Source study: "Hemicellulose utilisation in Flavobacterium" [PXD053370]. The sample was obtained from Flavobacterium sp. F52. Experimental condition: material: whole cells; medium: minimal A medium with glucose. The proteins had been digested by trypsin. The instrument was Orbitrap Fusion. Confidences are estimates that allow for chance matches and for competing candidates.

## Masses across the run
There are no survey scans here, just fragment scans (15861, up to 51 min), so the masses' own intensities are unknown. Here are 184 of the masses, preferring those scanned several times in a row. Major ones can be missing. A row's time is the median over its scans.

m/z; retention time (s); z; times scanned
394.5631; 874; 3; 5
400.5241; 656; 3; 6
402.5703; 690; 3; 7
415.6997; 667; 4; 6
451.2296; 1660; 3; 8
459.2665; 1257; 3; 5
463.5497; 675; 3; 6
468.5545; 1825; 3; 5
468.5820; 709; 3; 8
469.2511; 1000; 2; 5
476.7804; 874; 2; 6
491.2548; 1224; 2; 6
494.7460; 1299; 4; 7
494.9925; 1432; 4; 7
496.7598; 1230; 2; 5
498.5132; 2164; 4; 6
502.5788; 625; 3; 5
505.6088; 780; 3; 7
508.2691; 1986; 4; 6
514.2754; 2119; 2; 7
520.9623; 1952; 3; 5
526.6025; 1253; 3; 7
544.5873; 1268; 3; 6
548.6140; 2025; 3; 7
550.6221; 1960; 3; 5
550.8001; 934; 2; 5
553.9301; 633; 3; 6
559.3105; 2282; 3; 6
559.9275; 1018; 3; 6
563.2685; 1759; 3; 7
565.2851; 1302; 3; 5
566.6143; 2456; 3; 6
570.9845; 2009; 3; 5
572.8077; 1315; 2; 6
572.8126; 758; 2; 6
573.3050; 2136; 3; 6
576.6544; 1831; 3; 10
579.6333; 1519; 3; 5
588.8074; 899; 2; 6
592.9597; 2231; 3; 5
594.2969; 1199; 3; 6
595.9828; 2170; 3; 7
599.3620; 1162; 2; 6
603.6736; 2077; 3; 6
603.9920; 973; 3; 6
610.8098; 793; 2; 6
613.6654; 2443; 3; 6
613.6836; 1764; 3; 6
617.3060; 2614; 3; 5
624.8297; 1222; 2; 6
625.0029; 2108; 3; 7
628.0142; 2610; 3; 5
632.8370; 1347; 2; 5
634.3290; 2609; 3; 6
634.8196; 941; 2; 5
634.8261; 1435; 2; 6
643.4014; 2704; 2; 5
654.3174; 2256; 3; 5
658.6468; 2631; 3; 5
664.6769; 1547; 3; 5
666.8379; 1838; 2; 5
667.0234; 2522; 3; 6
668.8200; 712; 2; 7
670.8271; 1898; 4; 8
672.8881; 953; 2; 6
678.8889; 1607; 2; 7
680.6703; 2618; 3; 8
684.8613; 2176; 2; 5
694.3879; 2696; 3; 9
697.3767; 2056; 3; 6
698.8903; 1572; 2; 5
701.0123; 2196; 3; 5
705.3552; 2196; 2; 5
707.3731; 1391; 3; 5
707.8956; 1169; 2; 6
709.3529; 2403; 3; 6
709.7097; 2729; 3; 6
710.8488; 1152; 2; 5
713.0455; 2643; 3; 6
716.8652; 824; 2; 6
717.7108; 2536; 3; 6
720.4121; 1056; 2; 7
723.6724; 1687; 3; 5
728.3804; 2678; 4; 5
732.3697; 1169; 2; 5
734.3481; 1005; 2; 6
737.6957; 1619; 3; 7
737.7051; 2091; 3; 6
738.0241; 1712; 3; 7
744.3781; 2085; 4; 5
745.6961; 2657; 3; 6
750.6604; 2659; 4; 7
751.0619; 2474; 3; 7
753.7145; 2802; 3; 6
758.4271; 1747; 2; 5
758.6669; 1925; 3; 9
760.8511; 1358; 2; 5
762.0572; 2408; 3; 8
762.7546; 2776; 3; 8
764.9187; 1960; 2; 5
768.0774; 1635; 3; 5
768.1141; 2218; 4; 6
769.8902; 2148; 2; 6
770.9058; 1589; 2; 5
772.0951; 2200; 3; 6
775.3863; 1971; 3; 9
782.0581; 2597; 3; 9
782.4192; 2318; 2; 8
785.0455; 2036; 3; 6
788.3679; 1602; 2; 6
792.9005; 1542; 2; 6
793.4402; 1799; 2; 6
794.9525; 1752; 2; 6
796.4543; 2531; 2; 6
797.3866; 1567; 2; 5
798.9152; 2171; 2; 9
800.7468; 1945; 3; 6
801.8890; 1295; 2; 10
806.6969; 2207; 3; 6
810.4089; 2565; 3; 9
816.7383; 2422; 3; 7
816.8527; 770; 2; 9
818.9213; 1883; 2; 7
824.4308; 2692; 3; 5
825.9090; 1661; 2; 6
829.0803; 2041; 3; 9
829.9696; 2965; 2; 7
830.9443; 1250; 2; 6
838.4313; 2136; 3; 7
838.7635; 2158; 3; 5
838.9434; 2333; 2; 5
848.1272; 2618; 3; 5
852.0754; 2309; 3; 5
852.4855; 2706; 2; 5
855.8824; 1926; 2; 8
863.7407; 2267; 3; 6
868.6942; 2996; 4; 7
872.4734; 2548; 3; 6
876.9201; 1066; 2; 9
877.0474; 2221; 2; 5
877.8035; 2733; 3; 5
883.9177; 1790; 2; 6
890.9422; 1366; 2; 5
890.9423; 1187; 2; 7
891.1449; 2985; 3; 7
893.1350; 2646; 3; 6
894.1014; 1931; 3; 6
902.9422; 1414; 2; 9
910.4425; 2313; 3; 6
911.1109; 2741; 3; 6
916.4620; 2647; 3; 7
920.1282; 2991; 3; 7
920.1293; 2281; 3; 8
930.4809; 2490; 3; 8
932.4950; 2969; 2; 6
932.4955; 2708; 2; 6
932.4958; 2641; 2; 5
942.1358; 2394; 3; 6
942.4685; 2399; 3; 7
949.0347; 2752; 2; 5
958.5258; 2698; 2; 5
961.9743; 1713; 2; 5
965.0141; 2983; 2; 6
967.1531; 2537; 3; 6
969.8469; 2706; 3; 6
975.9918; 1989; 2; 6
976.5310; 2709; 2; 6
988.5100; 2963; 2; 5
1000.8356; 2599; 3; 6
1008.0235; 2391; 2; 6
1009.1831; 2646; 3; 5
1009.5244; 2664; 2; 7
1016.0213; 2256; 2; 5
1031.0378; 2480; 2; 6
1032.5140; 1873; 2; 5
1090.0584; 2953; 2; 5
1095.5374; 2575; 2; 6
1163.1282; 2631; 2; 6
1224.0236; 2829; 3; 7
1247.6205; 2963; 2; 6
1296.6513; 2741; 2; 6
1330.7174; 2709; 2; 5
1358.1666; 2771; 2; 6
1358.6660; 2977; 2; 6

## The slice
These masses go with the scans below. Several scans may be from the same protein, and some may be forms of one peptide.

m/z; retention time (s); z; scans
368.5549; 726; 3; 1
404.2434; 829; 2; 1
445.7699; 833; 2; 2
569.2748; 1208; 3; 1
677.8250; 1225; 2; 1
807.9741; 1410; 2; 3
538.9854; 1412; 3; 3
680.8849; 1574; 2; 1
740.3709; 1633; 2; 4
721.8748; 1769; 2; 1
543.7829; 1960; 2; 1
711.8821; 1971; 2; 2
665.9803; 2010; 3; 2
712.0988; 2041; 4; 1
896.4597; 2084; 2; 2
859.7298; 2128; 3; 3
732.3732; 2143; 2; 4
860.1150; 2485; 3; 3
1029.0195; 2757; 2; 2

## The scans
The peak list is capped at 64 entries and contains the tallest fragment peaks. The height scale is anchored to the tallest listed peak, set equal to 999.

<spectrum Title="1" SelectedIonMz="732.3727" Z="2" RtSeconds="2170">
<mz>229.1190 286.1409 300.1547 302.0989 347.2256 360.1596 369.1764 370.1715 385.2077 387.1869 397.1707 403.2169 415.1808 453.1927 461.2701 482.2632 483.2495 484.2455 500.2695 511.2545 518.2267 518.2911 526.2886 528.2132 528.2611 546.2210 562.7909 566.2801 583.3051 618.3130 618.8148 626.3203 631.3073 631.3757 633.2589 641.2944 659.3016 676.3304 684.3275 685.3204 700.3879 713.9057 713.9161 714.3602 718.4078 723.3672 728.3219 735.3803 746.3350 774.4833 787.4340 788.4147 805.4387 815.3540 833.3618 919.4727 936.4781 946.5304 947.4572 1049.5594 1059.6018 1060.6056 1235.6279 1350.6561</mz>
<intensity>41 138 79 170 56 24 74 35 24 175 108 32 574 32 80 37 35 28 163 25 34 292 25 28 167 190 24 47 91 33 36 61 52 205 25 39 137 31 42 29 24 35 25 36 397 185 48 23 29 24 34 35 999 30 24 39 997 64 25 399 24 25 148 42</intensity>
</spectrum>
Hits: {"IDGELMSSLGNSIK": "99%"}
Annotated peaks: 347.23: y3, 461.27: y4, 518.29: y5, 631.38: y6, 718.41: y7, 805.44: y8, 403.22: y8 2+, 936.48: y9, 1049.56: y10, 1235.63: y12, 618.31: y12 2+, 1350.66: y13, 229.12: b2, 286.14: b3, 415.18: b4, 528.26: b5, 659.30: b6, 746.34: b7, 833.36: b8, 700.39: y7-H2O, 787.43: y8-H2O, 788.41: y8-NH3, 397.17: b4-H2O, 641.29: b6-H2O, 728.32: b7-H2O, 815.35: b8-H2O, 387.19: a4, 500.27: a5, 631.31: a6, 723.37: parent-H2O 2+, 300.15: internal-GEL, 302.10: internal-DGE, 618.81: y12 2+ isotope

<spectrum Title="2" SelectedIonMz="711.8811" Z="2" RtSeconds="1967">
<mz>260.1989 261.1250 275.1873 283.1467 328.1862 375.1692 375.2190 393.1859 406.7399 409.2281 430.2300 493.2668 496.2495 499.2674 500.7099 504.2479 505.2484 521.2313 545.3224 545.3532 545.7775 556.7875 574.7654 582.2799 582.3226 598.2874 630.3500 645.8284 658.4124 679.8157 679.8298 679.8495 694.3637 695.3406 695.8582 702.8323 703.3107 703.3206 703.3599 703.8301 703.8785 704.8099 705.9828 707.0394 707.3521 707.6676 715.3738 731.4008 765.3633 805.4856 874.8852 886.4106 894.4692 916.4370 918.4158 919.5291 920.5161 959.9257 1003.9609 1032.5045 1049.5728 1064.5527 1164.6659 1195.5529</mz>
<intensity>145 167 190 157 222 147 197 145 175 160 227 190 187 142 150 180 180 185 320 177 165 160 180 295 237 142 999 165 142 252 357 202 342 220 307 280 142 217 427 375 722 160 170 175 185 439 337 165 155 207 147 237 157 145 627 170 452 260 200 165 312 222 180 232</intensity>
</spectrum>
Hits: {"YPDKNFIGIDIK": "99%"}
Annotated peaks: 260.20: y2, 375.22: y3, 545.32: y5, 658.41: y6, 805.49: y7, 919.53: y8, 630.35: y11 2+, 261.13: b2, 504.25: b4, 765.36: b6, 582.28: b10 2+, 703.36: parent-NH3 2+

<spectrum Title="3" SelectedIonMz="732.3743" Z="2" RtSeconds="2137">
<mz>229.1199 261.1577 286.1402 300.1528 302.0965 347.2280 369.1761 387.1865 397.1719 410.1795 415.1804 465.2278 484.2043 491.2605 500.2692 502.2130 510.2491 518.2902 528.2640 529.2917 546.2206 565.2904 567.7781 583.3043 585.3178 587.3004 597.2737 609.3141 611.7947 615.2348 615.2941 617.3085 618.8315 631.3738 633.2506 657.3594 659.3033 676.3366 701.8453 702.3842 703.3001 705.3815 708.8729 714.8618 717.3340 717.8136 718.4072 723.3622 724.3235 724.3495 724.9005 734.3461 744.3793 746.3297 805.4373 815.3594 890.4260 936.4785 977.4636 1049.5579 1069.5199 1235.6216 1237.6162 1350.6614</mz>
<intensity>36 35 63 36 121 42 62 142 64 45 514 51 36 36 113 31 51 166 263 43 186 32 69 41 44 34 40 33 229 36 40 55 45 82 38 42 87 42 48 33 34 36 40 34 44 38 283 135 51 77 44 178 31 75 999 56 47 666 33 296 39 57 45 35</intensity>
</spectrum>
The same precursor as scan 1. The peaks in common include scan 1's y5, y6, y7, y8, y9, y10, y12 and y13.
Hits: {"IDGELMSSLGNSIK": "99%"}
Annotated peaks: 347.23: y3, 518.29: y5, 631.37: y6, 718.41: y7, 805.44: y8, 936.48: y9, 1049.56: y10, 1235.62: y12, 1350.66: y13, 229.12: b2, 286.14: b3, 415.18: b4, 528.26: b5, 659.30: b6, 746.33: b7, 609.31: y12-H2O 2+, 397.17: b4-H2O, 510.25: b5-H2O, 815.36: b8-H2O, 387.19: a4, 500.27: a5, 723.36: parent-H2O 2+, 300.15: internal-GEL, 302.10: internal-DGE

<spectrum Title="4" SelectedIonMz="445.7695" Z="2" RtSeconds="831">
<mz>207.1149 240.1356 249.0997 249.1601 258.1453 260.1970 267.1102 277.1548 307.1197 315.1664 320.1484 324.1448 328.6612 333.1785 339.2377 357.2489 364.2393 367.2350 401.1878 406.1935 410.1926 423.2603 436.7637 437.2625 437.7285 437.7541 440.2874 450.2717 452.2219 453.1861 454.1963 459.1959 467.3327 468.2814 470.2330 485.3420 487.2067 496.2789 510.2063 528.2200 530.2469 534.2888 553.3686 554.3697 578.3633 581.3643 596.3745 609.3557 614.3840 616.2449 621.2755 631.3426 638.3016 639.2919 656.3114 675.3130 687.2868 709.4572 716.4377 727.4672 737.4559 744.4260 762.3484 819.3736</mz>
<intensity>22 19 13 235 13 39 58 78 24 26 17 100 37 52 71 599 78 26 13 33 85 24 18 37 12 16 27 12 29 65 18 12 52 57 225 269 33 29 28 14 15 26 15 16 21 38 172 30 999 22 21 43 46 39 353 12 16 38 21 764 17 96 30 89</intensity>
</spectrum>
Hits: {"YLEKPLK": "99%"}
Annotated peaks: 260.20: y2, 357.25: y3, 485.34: y4, 614.38: y5, 727.47: y6, 364.24: y6 2+, 277.15: b2, 406.19: b3, 534.29: b4, 631.34: b5, 744.43: b6, 339.24: y3-H2O, 467.33: y4-H2O, 596.37: y5-H2O, 709.46: y6-H2O, 249.16: a2, 436.76: parent-H2O 2+, 437.26: parent-NH3 2+, 240.14: internal-EK-H2O, 258.15: internal-EK, 468.28: internal-LEKP
Probably co-isolated: AYWHEGK (2+), giving 333.18: y3, 470.23: y4, 656.31: y5, 687.29: b5, 819.37: y6

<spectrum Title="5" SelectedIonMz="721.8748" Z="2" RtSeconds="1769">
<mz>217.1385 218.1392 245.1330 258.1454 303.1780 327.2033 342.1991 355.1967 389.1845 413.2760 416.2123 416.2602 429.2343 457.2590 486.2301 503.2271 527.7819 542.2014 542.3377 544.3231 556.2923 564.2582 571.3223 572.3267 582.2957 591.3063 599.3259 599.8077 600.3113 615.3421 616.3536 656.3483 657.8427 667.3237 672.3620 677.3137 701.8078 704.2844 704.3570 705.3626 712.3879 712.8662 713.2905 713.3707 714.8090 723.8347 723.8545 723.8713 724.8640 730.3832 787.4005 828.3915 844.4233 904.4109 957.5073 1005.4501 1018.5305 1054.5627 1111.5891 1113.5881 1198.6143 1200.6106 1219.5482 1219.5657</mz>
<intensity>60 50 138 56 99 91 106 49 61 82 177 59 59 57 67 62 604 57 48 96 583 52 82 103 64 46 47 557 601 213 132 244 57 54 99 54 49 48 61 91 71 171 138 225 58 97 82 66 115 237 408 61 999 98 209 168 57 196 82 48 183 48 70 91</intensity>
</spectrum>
Hits: {"MLSGPLGGDAQIAGR": "99%"}
Annotated peaks: 303.18: y3, 416.26: y4, 544.32: y5, 730.38: y7, 787.40: y8, 844.42: y9, 957.51: y10, 1054.56: y11, 527.78: y11 2+, 1111.59: y12, 556.29: y12 2+, 1198.61: y13, 599.81: y13 2+, 245.13: b2, 389.18: b4, 486.23: b5, 599.33: b6, 656.35: b7, 713.37: b8, 828.39: b9, 712.39: y7-H2O, 591.31: y13-NH3 2+, 217.14: a2, 571.32: a6, 712.87: parent-H2O 2+, 258.15: internal-LSG, 355.20: internal-LSGP, 600.31: y13 2+ isotope

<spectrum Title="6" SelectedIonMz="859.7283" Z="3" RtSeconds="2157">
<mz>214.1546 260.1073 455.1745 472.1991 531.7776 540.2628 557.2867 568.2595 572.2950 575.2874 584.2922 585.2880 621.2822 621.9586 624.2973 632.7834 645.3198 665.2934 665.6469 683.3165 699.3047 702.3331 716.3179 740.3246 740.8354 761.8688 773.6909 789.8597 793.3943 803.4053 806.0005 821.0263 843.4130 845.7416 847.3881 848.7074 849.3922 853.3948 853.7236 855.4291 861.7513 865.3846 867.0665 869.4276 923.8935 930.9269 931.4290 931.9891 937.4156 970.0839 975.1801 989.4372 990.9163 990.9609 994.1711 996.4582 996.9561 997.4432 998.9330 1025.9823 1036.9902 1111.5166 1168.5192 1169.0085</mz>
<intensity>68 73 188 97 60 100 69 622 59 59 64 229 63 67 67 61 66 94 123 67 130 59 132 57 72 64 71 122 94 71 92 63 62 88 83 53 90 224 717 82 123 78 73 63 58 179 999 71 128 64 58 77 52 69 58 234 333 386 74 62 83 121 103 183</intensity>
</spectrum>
Hits: {"QLDDIMPAN[+0.9840]VNTEMSNHYNITR": "75%", "QLDDIMPANVNTEMSNHYNITR isolated at M+1": "25%"}
Either deamidation, or the instrument picked a heavier isotope.
Annotated peaks (top candidate): 803.41: y6, 568.26: y9 2+, 632.78: y10 2+, 683.32: y11 2+, 740.32: y12 2+, 789.86: y13 2+, 847.39: y14 2+, 931.43: y16 2+, 996.96: y17 2+, 1168.52: y20 2+, 472.20: b4, 585.29: b5, 716.32: b6, 455.17: b4-NH3, 699.30: b6-NH3, 214.15: a2, 557.29: a5, 853.72: parent-H2O 3+

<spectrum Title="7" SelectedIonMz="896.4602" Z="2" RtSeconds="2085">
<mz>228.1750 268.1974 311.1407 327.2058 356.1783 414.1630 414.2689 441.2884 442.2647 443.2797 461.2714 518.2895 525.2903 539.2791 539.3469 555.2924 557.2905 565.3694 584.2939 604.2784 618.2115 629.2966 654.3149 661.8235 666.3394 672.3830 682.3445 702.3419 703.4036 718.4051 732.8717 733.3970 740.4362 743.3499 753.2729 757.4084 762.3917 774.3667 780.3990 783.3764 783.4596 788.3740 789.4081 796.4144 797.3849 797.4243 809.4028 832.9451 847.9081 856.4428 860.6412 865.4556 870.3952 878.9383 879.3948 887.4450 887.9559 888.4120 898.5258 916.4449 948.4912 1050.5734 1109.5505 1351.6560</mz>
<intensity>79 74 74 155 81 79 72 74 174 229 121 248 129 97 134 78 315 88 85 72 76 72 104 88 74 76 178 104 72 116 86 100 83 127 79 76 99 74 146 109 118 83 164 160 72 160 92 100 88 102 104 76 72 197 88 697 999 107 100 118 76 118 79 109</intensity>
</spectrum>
Against scan 3, the neutral mass is about 328.17 Da heavier. Recurring here: scan 3's y5 and y7. Moved by the same mass: scan 3's b2 to 557.29 (b5 here), b4 to 743.35 (b7 here), b5 to 856.44 (b8 here).
Hits: {"EAKIDGELMSSLGNSIK": "80%", "EAKIDGELM[+15.9949]ASLGNSIK": "15%"}
Another sequence also explains some of the peaks.
Annotated peaks (top candidate): 461.27: y4, 518.29: y5, 718.41: y7, 525.29: y10 2+, 796.41: y15 2+, 442.26: b4, 557.29: b5, 743.35: b7, 856.44: b8, 666.34: b13 2+, 539.28: b5-H2O, 629.30: b12-NH3 2+, 414.27: a4, 887.45: parent-H2O 2+, 887.96: parent-NH3 2+

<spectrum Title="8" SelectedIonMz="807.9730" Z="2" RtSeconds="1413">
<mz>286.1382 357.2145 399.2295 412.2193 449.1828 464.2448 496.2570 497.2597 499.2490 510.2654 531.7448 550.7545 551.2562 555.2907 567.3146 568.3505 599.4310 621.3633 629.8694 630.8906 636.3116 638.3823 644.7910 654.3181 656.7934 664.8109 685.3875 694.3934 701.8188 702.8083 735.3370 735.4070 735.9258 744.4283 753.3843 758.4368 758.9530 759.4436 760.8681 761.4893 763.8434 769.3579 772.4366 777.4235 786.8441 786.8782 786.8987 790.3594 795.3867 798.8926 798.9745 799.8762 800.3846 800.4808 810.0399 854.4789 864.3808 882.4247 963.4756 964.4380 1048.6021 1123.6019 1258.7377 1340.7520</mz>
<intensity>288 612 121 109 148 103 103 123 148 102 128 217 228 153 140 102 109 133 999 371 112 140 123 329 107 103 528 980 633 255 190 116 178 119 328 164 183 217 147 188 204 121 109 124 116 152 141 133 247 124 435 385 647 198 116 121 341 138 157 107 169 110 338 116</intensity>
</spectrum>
Hits: {"VKEPIASEYPLIKK": "99%"}
Annotated peaks: 761.49: y6, 1048.60: y9, 1258.74: y11, 629.87: y11 2+, 694.39: y12 2+, 758.44: y13 2+, 357.21: b3, 638.38: b6, 1340.75: b12, 685.39: y12-H2O 2+, 621.36: b6-NH3, 798.97: parent-H2O 2+

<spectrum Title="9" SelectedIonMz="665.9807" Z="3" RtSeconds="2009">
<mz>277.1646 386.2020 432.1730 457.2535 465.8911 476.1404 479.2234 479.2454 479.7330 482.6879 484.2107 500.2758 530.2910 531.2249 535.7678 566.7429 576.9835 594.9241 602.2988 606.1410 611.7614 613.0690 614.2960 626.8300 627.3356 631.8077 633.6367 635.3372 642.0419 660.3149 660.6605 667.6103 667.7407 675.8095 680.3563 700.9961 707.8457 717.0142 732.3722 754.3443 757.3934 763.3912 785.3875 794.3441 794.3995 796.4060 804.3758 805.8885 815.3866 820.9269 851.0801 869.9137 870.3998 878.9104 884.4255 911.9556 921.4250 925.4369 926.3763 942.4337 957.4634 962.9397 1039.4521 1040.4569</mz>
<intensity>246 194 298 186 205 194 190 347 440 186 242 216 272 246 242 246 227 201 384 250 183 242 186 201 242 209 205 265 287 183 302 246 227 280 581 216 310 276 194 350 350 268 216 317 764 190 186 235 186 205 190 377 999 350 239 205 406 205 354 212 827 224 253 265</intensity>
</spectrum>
Hits: {"AWMVHDGEIYNYQELK": "90%"}
Annotated peaks: 680.36: y5, 794.40: y6, 957.46: y7, 535.77: y8 2+, 804.38: y13 2+, 869.91: y14 2+, 962.94: y15 2+, 926.38: b8, 1039.45: b9, 500.28: y4-NH3, 1040.46: b9 isotope

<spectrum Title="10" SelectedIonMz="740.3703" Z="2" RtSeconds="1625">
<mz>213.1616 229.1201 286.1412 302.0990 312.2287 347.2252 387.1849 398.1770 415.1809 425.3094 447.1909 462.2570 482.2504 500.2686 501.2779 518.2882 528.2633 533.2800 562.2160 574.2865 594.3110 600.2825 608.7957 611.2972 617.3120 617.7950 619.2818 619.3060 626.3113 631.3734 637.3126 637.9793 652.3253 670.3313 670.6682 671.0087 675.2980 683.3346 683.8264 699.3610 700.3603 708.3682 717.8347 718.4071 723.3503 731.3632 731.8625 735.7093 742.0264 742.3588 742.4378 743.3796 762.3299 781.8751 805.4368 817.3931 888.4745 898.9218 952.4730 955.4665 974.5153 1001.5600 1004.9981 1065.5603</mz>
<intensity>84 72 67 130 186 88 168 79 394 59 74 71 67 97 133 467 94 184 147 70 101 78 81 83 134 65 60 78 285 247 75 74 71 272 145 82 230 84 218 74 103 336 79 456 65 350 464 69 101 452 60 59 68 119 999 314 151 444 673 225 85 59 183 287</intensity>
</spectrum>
Against scan 3, this peptide measures about 15.99 Da heavier. Shared peaks include that scan's b3, b4, b5, y3, y5, y6, y7 and y8. Shifted by that mass: scan 3's b6 to 675.30, b7 to 762.33, y9 to 952.47, y10 to 1065.56.
Hits: {"IDGELM[+15.9949]SSLGNSIK": "99%"}
Annotated peaks: 347.23: y3, 518.29: y5, 631.37: y6, 718.41: y7, 805.44: y8, 952.47: y9, 1065.56: y10, 533.28: y10 2+, 626.31: y12 2+, 683.83: y13 2+, 229.12: b2, 286.14: b3, 415.18: b4, 528.26: b5, 675.30: b6, 762.33: b7, 888.47: y9-CH4SO, 1001.56: y10-CH4SO, 594.31: y12-CH4SO 2+, 617.31: y12-H2O 2+, 617.80: y12-NH3 2+, 611.30: b6-CH4SO, 955.47: b10-CH4SO, 387.18: a4, 500.27: a5, 708.37: parent-CH4SO 2+, 731.36: parent-H2O 2+, 731.86: parent-NH3 2+, 302.10: internal-DGE, 447.19: internal-GELM[+15.9949]

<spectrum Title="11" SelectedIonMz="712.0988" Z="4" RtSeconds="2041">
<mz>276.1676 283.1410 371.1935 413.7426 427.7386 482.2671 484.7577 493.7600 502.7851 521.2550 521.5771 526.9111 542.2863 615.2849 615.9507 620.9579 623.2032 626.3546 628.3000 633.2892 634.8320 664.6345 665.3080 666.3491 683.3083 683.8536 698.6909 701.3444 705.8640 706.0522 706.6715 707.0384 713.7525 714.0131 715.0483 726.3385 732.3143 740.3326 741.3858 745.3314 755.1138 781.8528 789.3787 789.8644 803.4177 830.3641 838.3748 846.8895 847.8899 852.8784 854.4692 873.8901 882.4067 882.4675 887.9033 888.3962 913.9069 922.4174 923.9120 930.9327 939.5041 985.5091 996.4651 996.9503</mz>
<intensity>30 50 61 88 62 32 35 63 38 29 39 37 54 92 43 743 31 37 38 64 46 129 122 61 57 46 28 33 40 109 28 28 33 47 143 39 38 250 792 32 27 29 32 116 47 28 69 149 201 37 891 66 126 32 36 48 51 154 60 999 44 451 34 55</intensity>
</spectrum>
Hits: {"LRQLDDIMPANVNTEMSNHYNITR": "99%"}
Annotated peaks: 276.17: y2, 666.35: y5, 803.42: y6, 683.31: y11 2+, 740.33: y12 2+, 789.86: y13 2+, 526.91: y13 3+, 846.89: y14 2+, 882.41: y15 2+, 930.93: y16 2+, 620.96: y16 3+, 996.47: y17 2+, 664.63: y17 3+, 626.35: b5, 741.39: b6, 371.19: b6 2+, 854.47: b7, 427.74: b7 2+, 985.51: b8, 683.85: b12 2+, 838.37: y14-NH3 2+, 873.89: y15-NH3 2+, 922.42: y16-NH3 2+, 283.14: internal-PAN

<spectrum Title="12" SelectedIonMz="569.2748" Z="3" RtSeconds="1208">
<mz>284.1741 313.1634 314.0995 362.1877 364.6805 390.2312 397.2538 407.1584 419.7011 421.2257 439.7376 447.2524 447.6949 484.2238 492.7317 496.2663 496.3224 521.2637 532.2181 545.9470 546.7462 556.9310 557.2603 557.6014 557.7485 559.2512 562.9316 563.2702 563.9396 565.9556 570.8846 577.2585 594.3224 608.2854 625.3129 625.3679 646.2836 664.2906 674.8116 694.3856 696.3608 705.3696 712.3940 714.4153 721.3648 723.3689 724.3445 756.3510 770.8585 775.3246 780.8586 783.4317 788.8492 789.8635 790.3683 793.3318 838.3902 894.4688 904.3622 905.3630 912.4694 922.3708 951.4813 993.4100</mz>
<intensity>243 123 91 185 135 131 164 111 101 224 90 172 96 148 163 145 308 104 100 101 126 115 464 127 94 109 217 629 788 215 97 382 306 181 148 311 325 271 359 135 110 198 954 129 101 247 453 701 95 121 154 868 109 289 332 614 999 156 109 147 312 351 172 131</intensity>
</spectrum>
Hits: not identified
Seems to contain ions of: KMVHEMIDEFGKDK (3+), giving 496.27: b4, 594.32: y5, 625.31: b5, 723.37: y6, 756.35: b6, 838.39: y7, 951.48: y8

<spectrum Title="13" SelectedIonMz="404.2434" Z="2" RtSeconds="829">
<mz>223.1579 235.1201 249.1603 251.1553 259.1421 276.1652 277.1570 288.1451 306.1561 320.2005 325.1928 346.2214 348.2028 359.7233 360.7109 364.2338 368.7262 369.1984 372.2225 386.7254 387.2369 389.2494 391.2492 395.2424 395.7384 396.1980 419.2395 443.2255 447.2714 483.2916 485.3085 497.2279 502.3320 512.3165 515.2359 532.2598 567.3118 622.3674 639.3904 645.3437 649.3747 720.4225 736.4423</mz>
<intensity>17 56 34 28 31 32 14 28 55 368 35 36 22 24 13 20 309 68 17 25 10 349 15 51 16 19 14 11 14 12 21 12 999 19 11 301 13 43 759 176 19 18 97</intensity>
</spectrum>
Hits: {"APHLITR": "99%"}
Annotated peaks: 276.17: y2, 389.25: y3, 502.33: y4, 639.39: y5, 320.20: y5 2+, 736.44: y6, 368.73: y6 2+, 306.16: b3, 419.24: b4, 259.14: y2-NH3, 372.22: y3-NH3, 485.31: y4-NH3, 622.37: y5-NH3, 359.72: y6-H2O 2+, 288.15: b3-H2O, 395.24: parent-H2O 2+, 235.12: internal-PH, 348.20: internal-PHL, 364.23: internal-HLI

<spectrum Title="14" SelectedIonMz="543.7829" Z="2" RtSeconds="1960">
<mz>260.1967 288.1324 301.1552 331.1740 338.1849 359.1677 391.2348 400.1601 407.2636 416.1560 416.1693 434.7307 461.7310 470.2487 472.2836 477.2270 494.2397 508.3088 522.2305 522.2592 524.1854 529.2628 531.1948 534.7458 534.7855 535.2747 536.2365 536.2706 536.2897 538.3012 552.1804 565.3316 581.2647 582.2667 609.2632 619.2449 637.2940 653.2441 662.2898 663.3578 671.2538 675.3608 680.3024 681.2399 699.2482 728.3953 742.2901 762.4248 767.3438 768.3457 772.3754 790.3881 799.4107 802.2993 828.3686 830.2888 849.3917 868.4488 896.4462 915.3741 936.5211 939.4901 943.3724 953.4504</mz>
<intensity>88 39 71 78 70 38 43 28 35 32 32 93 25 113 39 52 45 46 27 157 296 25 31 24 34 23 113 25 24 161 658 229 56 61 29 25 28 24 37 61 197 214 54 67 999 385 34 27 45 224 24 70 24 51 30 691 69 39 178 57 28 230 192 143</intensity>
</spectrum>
Hits: {"FADAFQFIK": "90%"}
Annotated peaks: 260.20: y2, 407.26: y3, 868.45: y7, 434.73: y7 2+, 939.49: y8, 470.25: y8 2+, 680.30: b6, 461.73: y8-NH3 2+, 662.29: b6-H2O, 535.27: parent-NH3 2+

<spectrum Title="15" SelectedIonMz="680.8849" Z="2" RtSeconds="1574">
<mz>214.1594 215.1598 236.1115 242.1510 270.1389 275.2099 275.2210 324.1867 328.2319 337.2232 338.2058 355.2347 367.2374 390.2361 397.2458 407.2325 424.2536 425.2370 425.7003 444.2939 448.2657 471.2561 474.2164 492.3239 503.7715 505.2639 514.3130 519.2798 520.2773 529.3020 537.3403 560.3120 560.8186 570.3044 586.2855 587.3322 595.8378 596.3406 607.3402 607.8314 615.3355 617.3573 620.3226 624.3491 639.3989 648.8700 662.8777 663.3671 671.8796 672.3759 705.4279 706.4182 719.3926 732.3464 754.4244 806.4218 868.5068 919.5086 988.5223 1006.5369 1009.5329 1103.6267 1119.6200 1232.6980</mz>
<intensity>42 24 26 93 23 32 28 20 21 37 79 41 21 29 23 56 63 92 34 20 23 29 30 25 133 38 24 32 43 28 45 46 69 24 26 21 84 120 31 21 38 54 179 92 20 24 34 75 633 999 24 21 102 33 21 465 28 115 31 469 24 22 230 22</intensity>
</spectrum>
Hits: {"QLISLSVTEDKK": "99%"}
Annotated peaks: 275.21: y2, 390.24: y3, 519.28: y4, 620.32: y5, 719.39: y6, 806.42: y7, 919.51: y8, 1006.54: y9, 503.77: y9 2+, 1119.62: y10, 560.31: y10 2+, 1232.70: y11, 242.15: b2, 355.23: b3, 607.83: b11 2+, 988.52: y9-H2O, 337.22: b3-H2O, 338.21: b3-NH3, 424.25: b4-H2O, 425.24: b4-NH3, 537.34: b5-H2O, 671.88: parent-H2O 2+, 672.38: parent-NH3 2+, 474.22: internal-TEDK

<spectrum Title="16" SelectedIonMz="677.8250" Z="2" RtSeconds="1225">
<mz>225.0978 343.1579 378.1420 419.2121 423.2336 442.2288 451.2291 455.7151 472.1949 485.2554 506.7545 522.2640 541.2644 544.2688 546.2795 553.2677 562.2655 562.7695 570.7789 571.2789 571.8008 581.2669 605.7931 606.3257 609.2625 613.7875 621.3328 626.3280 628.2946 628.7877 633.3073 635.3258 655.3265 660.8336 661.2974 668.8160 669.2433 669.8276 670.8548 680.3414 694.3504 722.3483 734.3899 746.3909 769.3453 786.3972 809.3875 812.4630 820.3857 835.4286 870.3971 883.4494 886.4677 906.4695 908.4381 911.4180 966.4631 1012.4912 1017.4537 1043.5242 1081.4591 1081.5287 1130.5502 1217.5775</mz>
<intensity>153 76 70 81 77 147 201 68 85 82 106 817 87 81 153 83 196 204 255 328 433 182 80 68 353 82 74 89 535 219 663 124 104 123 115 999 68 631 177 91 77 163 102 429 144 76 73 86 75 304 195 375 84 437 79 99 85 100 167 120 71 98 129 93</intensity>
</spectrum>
Hits: {"HSLFTSEYNTR": "90%"}
Annotated peaks: 553.27: y4, 769.35: y6, 870.40: y7, 1017.45: y8, 1130.55: y9, 1217.58: y10, 225.10: b2, 485.26: b4, 655.33: b6-H2O, 668.82: parent-H2O 2+

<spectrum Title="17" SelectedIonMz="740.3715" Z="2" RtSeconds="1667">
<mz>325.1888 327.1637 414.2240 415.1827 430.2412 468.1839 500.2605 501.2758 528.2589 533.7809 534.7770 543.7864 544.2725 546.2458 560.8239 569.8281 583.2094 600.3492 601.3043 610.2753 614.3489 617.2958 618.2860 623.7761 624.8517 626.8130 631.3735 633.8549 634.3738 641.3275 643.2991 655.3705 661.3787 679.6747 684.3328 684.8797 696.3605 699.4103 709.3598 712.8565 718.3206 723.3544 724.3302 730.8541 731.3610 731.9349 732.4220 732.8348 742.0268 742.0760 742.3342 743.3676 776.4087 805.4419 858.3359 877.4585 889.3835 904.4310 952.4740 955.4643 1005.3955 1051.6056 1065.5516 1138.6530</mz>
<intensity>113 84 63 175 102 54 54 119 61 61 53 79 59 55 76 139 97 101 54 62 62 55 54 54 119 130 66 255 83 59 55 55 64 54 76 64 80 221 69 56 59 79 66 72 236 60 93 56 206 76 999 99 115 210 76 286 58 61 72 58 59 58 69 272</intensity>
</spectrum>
The same precursor as scan 10. Recurring here: scan 10's b4, b5, y6, y8, y9 and y10.
Hits: {"IDGELM[+15.9949]SSLGNSIK": "90%"}
Annotated peaks: 631.37: y6, 805.44: y8, 952.47: y9, 1065.55: y10, 415.18: b4, 528.26: b5, 501.28: y5-NH3, 614.35: y6-NH3, 955.46: b10-CH4SO, 731.36: parent-H2O 2+

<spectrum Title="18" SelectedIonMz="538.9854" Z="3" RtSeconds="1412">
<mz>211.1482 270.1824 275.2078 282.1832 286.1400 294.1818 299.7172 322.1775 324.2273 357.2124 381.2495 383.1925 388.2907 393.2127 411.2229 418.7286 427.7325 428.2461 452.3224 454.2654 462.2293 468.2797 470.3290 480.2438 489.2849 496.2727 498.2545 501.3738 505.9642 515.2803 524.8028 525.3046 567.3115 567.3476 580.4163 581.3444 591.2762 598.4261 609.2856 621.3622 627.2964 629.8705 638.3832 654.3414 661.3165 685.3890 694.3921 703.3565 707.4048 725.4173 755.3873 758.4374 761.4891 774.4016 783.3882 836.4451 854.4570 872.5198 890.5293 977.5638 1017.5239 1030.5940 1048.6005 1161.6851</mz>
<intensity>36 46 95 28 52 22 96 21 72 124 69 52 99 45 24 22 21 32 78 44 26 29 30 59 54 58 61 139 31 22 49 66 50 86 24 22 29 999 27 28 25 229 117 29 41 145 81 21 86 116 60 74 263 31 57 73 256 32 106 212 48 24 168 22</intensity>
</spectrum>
The same neutral mass as scan 8, at another charge and at about the same time. Shared peaks include scan 8's b3, b6, y6, y9, y11 2+, y12 2+ and y13 2+.
Hits: {"VKEPIASEYPLIKK": "99%"}
Annotated peaks: 275.21: y2, 388.29: y3, 501.37: y4, 598.43: y5, 299.72: y5 2+, 761.49: y6, 381.25: y6 2+, 890.53: y7, 977.56: y8, 489.28: y8 2+, 1048.60: y9, 524.80: y9 2+, 1161.69: y10, 581.34: y10 2+, 629.87: y11 2+, 694.39: y12 2+, 758.44: y13 2+, 505.96: y13 3+, 357.21: b3, 454.27: b4, 567.35: b5, 638.38: b6, 725.42: b7, 854.46: b8, 427.73: b8 2+, 1017.52: b9, 872.52: y7-H2O, 1030.59: y9-H2O, 685.39: y12-H2O 2+, 621.36: b6-NH3, 707.40: b7-H2O, 836.45: b8-H2O, 418.73: b8-H2O 2+, 324.23: internal-PLI, 411.22: internal-EPIA, 452.32: internal-PLIK, 468.28: internal-KEPI, 498.25: internal-PIASE, 661.32: internal-PIASEY

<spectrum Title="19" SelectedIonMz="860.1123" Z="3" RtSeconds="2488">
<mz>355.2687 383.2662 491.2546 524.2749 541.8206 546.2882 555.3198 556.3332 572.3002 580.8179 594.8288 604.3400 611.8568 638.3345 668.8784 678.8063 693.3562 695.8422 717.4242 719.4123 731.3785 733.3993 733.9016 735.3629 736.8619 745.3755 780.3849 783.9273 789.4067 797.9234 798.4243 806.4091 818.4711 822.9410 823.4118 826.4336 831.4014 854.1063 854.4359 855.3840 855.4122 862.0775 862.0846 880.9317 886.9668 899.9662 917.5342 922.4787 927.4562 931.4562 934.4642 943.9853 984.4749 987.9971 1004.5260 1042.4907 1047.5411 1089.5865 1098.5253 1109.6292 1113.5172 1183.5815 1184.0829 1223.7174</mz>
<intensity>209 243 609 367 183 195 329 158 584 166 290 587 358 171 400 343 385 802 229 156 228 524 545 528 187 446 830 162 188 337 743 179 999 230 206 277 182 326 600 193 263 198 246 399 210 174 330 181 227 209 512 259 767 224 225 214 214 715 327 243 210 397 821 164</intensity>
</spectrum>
Hits: {"VIGIIDRDGGLIKEDGFSFEEIR": "90%"}
Annotated peaks: 546.29: y4, 693.36: y5, 780.38: y6, 927.46: y7, 984.47: y8, 735.36: y12 2+, 1183.58: y21 2+, 789.41: y21 3+, 383.27: b4, 1109.63: b11, 555.32: b11 2+, 611.86: b12 2+, 355.27: a4, 854.11: parent-H2O 3+, 854.44: parent-NH3 3+, 1184.08: y21 2+ isotope
Probably co-isolated: SNKEIYAQLIDDVNGVTILAASSR (3+), giving 491.25: y5, 572.30: b5, 604.34: y6, 717.42: y7, 818.47: y8, 917.53: y9, 934.46: b8, 1047.54: b9

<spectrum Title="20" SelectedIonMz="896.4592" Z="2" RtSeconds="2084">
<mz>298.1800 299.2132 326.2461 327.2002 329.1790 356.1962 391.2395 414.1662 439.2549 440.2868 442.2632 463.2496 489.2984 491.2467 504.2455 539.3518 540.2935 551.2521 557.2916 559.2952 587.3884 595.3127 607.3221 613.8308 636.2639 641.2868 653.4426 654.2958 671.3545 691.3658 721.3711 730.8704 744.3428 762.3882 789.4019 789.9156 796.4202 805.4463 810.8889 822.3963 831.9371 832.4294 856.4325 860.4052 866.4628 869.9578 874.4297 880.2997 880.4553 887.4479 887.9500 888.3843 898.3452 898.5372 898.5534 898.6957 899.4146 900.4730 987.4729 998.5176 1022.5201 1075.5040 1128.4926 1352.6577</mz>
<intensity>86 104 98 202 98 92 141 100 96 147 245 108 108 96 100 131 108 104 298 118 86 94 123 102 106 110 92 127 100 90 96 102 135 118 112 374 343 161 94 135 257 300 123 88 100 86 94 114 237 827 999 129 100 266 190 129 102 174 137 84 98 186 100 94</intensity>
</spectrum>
Compared with scan 3, the neutral mass is about 328.17 Da heavier. Recurring here: scan 3's y8. Moved by the same mass: scan 3's b2 to 557.29 (b5 here), b5 to 856.43 (b8 here), b6 to 987.47 (b9 here).
Hits: {"EAKIDGELMSSLGNSIK": "90%"}
Annotated peaks: 805.45: y8, 796.42: y15 2+, 831.94: y16 2+, 329.18: b3, 442.26: b4, 557.29: b5, 856.43: b8, 987.47: b9, 887.45: parent-H2O 2+, 887.95: parent-NH3 2+

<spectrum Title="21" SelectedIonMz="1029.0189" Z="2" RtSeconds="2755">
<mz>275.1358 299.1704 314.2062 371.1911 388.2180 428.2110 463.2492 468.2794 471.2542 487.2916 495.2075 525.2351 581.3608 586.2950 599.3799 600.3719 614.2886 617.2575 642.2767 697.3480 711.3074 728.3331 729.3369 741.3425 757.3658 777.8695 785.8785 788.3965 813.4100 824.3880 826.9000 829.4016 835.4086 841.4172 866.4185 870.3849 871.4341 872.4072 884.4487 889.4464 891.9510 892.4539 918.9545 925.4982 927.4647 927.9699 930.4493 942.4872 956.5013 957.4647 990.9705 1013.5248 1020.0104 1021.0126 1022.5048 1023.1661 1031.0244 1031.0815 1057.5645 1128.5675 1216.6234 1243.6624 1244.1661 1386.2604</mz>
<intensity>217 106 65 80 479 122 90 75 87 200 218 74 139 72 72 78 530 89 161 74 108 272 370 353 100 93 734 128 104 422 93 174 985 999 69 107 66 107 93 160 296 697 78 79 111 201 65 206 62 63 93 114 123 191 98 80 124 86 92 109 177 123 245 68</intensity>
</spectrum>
Hits: {"GVAEAWNLPFNEEIVLANA": "90%"}
Annotated peaks: 275.14: y3, 388.22: y4, 487.29: y5, 600.37: y6, 1216.62: y11, 428.21: b5, 614.29: b6, 728.33: b7, 841.42: b8, 371.19: y4-NH3, 711.31: b7-NH3, 824.39: b8-NH3, 586.30: a6, 1020.01: parent-H2O 2+, 299.17: internal-LAN, 617.26: internal-PFNEE

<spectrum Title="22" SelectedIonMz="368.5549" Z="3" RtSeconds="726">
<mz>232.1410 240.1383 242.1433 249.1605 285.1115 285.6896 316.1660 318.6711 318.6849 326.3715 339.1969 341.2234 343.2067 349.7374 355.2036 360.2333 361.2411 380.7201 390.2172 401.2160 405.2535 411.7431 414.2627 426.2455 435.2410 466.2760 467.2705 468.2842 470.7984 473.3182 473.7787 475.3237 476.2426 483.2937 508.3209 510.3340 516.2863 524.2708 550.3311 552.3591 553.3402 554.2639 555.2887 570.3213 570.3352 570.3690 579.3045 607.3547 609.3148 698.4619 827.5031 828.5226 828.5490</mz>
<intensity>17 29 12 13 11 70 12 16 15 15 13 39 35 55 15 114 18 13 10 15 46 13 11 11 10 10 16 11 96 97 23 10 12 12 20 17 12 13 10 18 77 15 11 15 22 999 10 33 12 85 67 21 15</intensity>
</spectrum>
Compared with scan 4, the neutral mass is about 213.12 Da heavier. Shifted by that mass, divided by the ion's charge: scan 4's y2 to 473.32 (y4 here), y3 to 570.37 (y5 here), y4 to 698.46 (y6 here), y5 to 827.50 (y7 here), y6 2+ to 470.80 (y8 2+ here).
Hits: {"YLEKPLKGR": "99%"}
Annotated peaks: 232.14: y2, 360.23: y3, 473.32: y4, 570.37: y5, 285.69: y5 2+, 698.46: y6, 349.74: y6 2+, 827.50: y7, 414.26: y7 2+, 470.80: y8 2+, 343.21: y3-NH3, 553.34: y5-NH3, 341.22: y6-NH3 2+, 405.25: y7-H2O 2+, 516.29: b4-H2O, 249.16: a2

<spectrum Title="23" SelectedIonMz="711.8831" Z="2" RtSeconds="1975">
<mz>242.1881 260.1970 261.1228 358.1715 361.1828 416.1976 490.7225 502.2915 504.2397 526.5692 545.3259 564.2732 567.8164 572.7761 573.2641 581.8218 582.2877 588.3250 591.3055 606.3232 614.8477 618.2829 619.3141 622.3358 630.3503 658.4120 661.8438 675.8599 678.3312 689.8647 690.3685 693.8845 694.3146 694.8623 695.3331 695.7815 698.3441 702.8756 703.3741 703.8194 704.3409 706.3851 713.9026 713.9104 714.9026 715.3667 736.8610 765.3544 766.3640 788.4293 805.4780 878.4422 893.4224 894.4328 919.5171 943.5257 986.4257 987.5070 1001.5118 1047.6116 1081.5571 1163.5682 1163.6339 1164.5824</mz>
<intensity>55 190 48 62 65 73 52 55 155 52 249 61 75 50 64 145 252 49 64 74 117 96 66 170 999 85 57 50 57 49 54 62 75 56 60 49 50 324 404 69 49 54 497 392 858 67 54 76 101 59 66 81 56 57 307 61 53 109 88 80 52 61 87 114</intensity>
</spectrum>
The same precursor as scan 2 and at about the same time. Shared peaks include that scan's b6, b10 2+, y2, y5, y6, y7, y8 and y11 2+.
Hits: {"YPDKNFIGIDIK": "99%"}
Annotated peaks: 260.20: y2, 545.33: y5, 658.41: y6, 805.48: y7, 919.52: y8, 1047.61: y9, 581.82: y10 2+, 630.35: y11 2+, 261.12: b2, 504.24: b4, 618.28: b5, 765.35: b6, 878.44: b7, 1163.57: b10, 582.29: b10 2+, 702.88: parent-H2O 2+, 703.37: parent-NH3 2+, 358.17: internal-DKN

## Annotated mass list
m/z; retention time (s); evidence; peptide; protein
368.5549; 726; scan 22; YLEKPLKGR; Alanine dehydrogenase (A0ABY0LWC5)
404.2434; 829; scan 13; APHLITR; Alanine dehydrogenase (A0ABY0LWC5)
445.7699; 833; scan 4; YLEKPLK; Alanine dehydrogenase (A0ABY0LWC5)
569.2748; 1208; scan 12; no label; -
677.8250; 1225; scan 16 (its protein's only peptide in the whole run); HSLFTSEYNTR; Galactokinase (A0ABY0LA49) (rests on one peptide)
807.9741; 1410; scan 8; VKEPIASEYPLIKK; Alanine dehydrogenase (A0ABY0LWC5)
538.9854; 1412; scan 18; VKEPIASEYPLIKK; Alanine dehydrogenase (A0ABY0LWC5)
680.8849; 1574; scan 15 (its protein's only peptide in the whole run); QLISLSVTEDKK; Biopolymer transport protein ExbD (A0A1G5KQ30) (rests on one peptide)
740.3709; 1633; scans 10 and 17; IDGELM[+15.9949]SSLGNSIK; GldL (A0A1G5KD82)
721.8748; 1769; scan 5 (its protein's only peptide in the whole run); MLSGPLGGDAQIAGR; mgsA (rests on one peptide)
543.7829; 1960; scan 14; FADAFQFIK; -
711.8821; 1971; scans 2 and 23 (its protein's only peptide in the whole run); YPDKNFIGIDIK; trmB (rests on one peptide)
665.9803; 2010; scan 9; AWMVHDGEIYNYQELK; asparagine synthase (glutamine-hydrolyzing) (A0A444VY17)
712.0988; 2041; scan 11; LRQLDDIMPANVNTEMSNHYNITR; Alanine dehydrogenase (A0ABY0LWC5)
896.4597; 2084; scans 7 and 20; EAKIDGELMSSLGNSIK; GldL (A0A1G5KD82)
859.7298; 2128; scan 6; QLDDIMPAN[+0.9840]VNTEMSNHYNITR (uncertain); Alanine dehydrogenase (A0ABY0LWC5)
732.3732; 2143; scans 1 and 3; IDGELMSSLGNSIK; GldL (A0A1G5KD82)
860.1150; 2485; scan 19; VIGIIDRDGGLIKEDGFSFEEIR; -
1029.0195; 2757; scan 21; GVAEAWNLPFNEEIVLANA; Alanine dehydrogenase (A0ABY0LWC5)

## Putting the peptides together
- Scans 1, 3, 10, 17 and 20: 2 peptides of GldL (BB050_00768, A0A1G5KD82, Flavobacterium anhuiense). These scans cover residues 106-122 of its 215 residues. Scan 7 may belong here too.
- Scans 4, 6, 8, 11, 13, 18, 21 and 22: 7 peptides of Alanine dehydrogenase (SAMN02927916_3103, A0ABY0LWC5, Flavobacterium anhuiense). These scans cover residues 74-87, 148-156, 204-227, 246-252 and 354-372 of its 372 residues.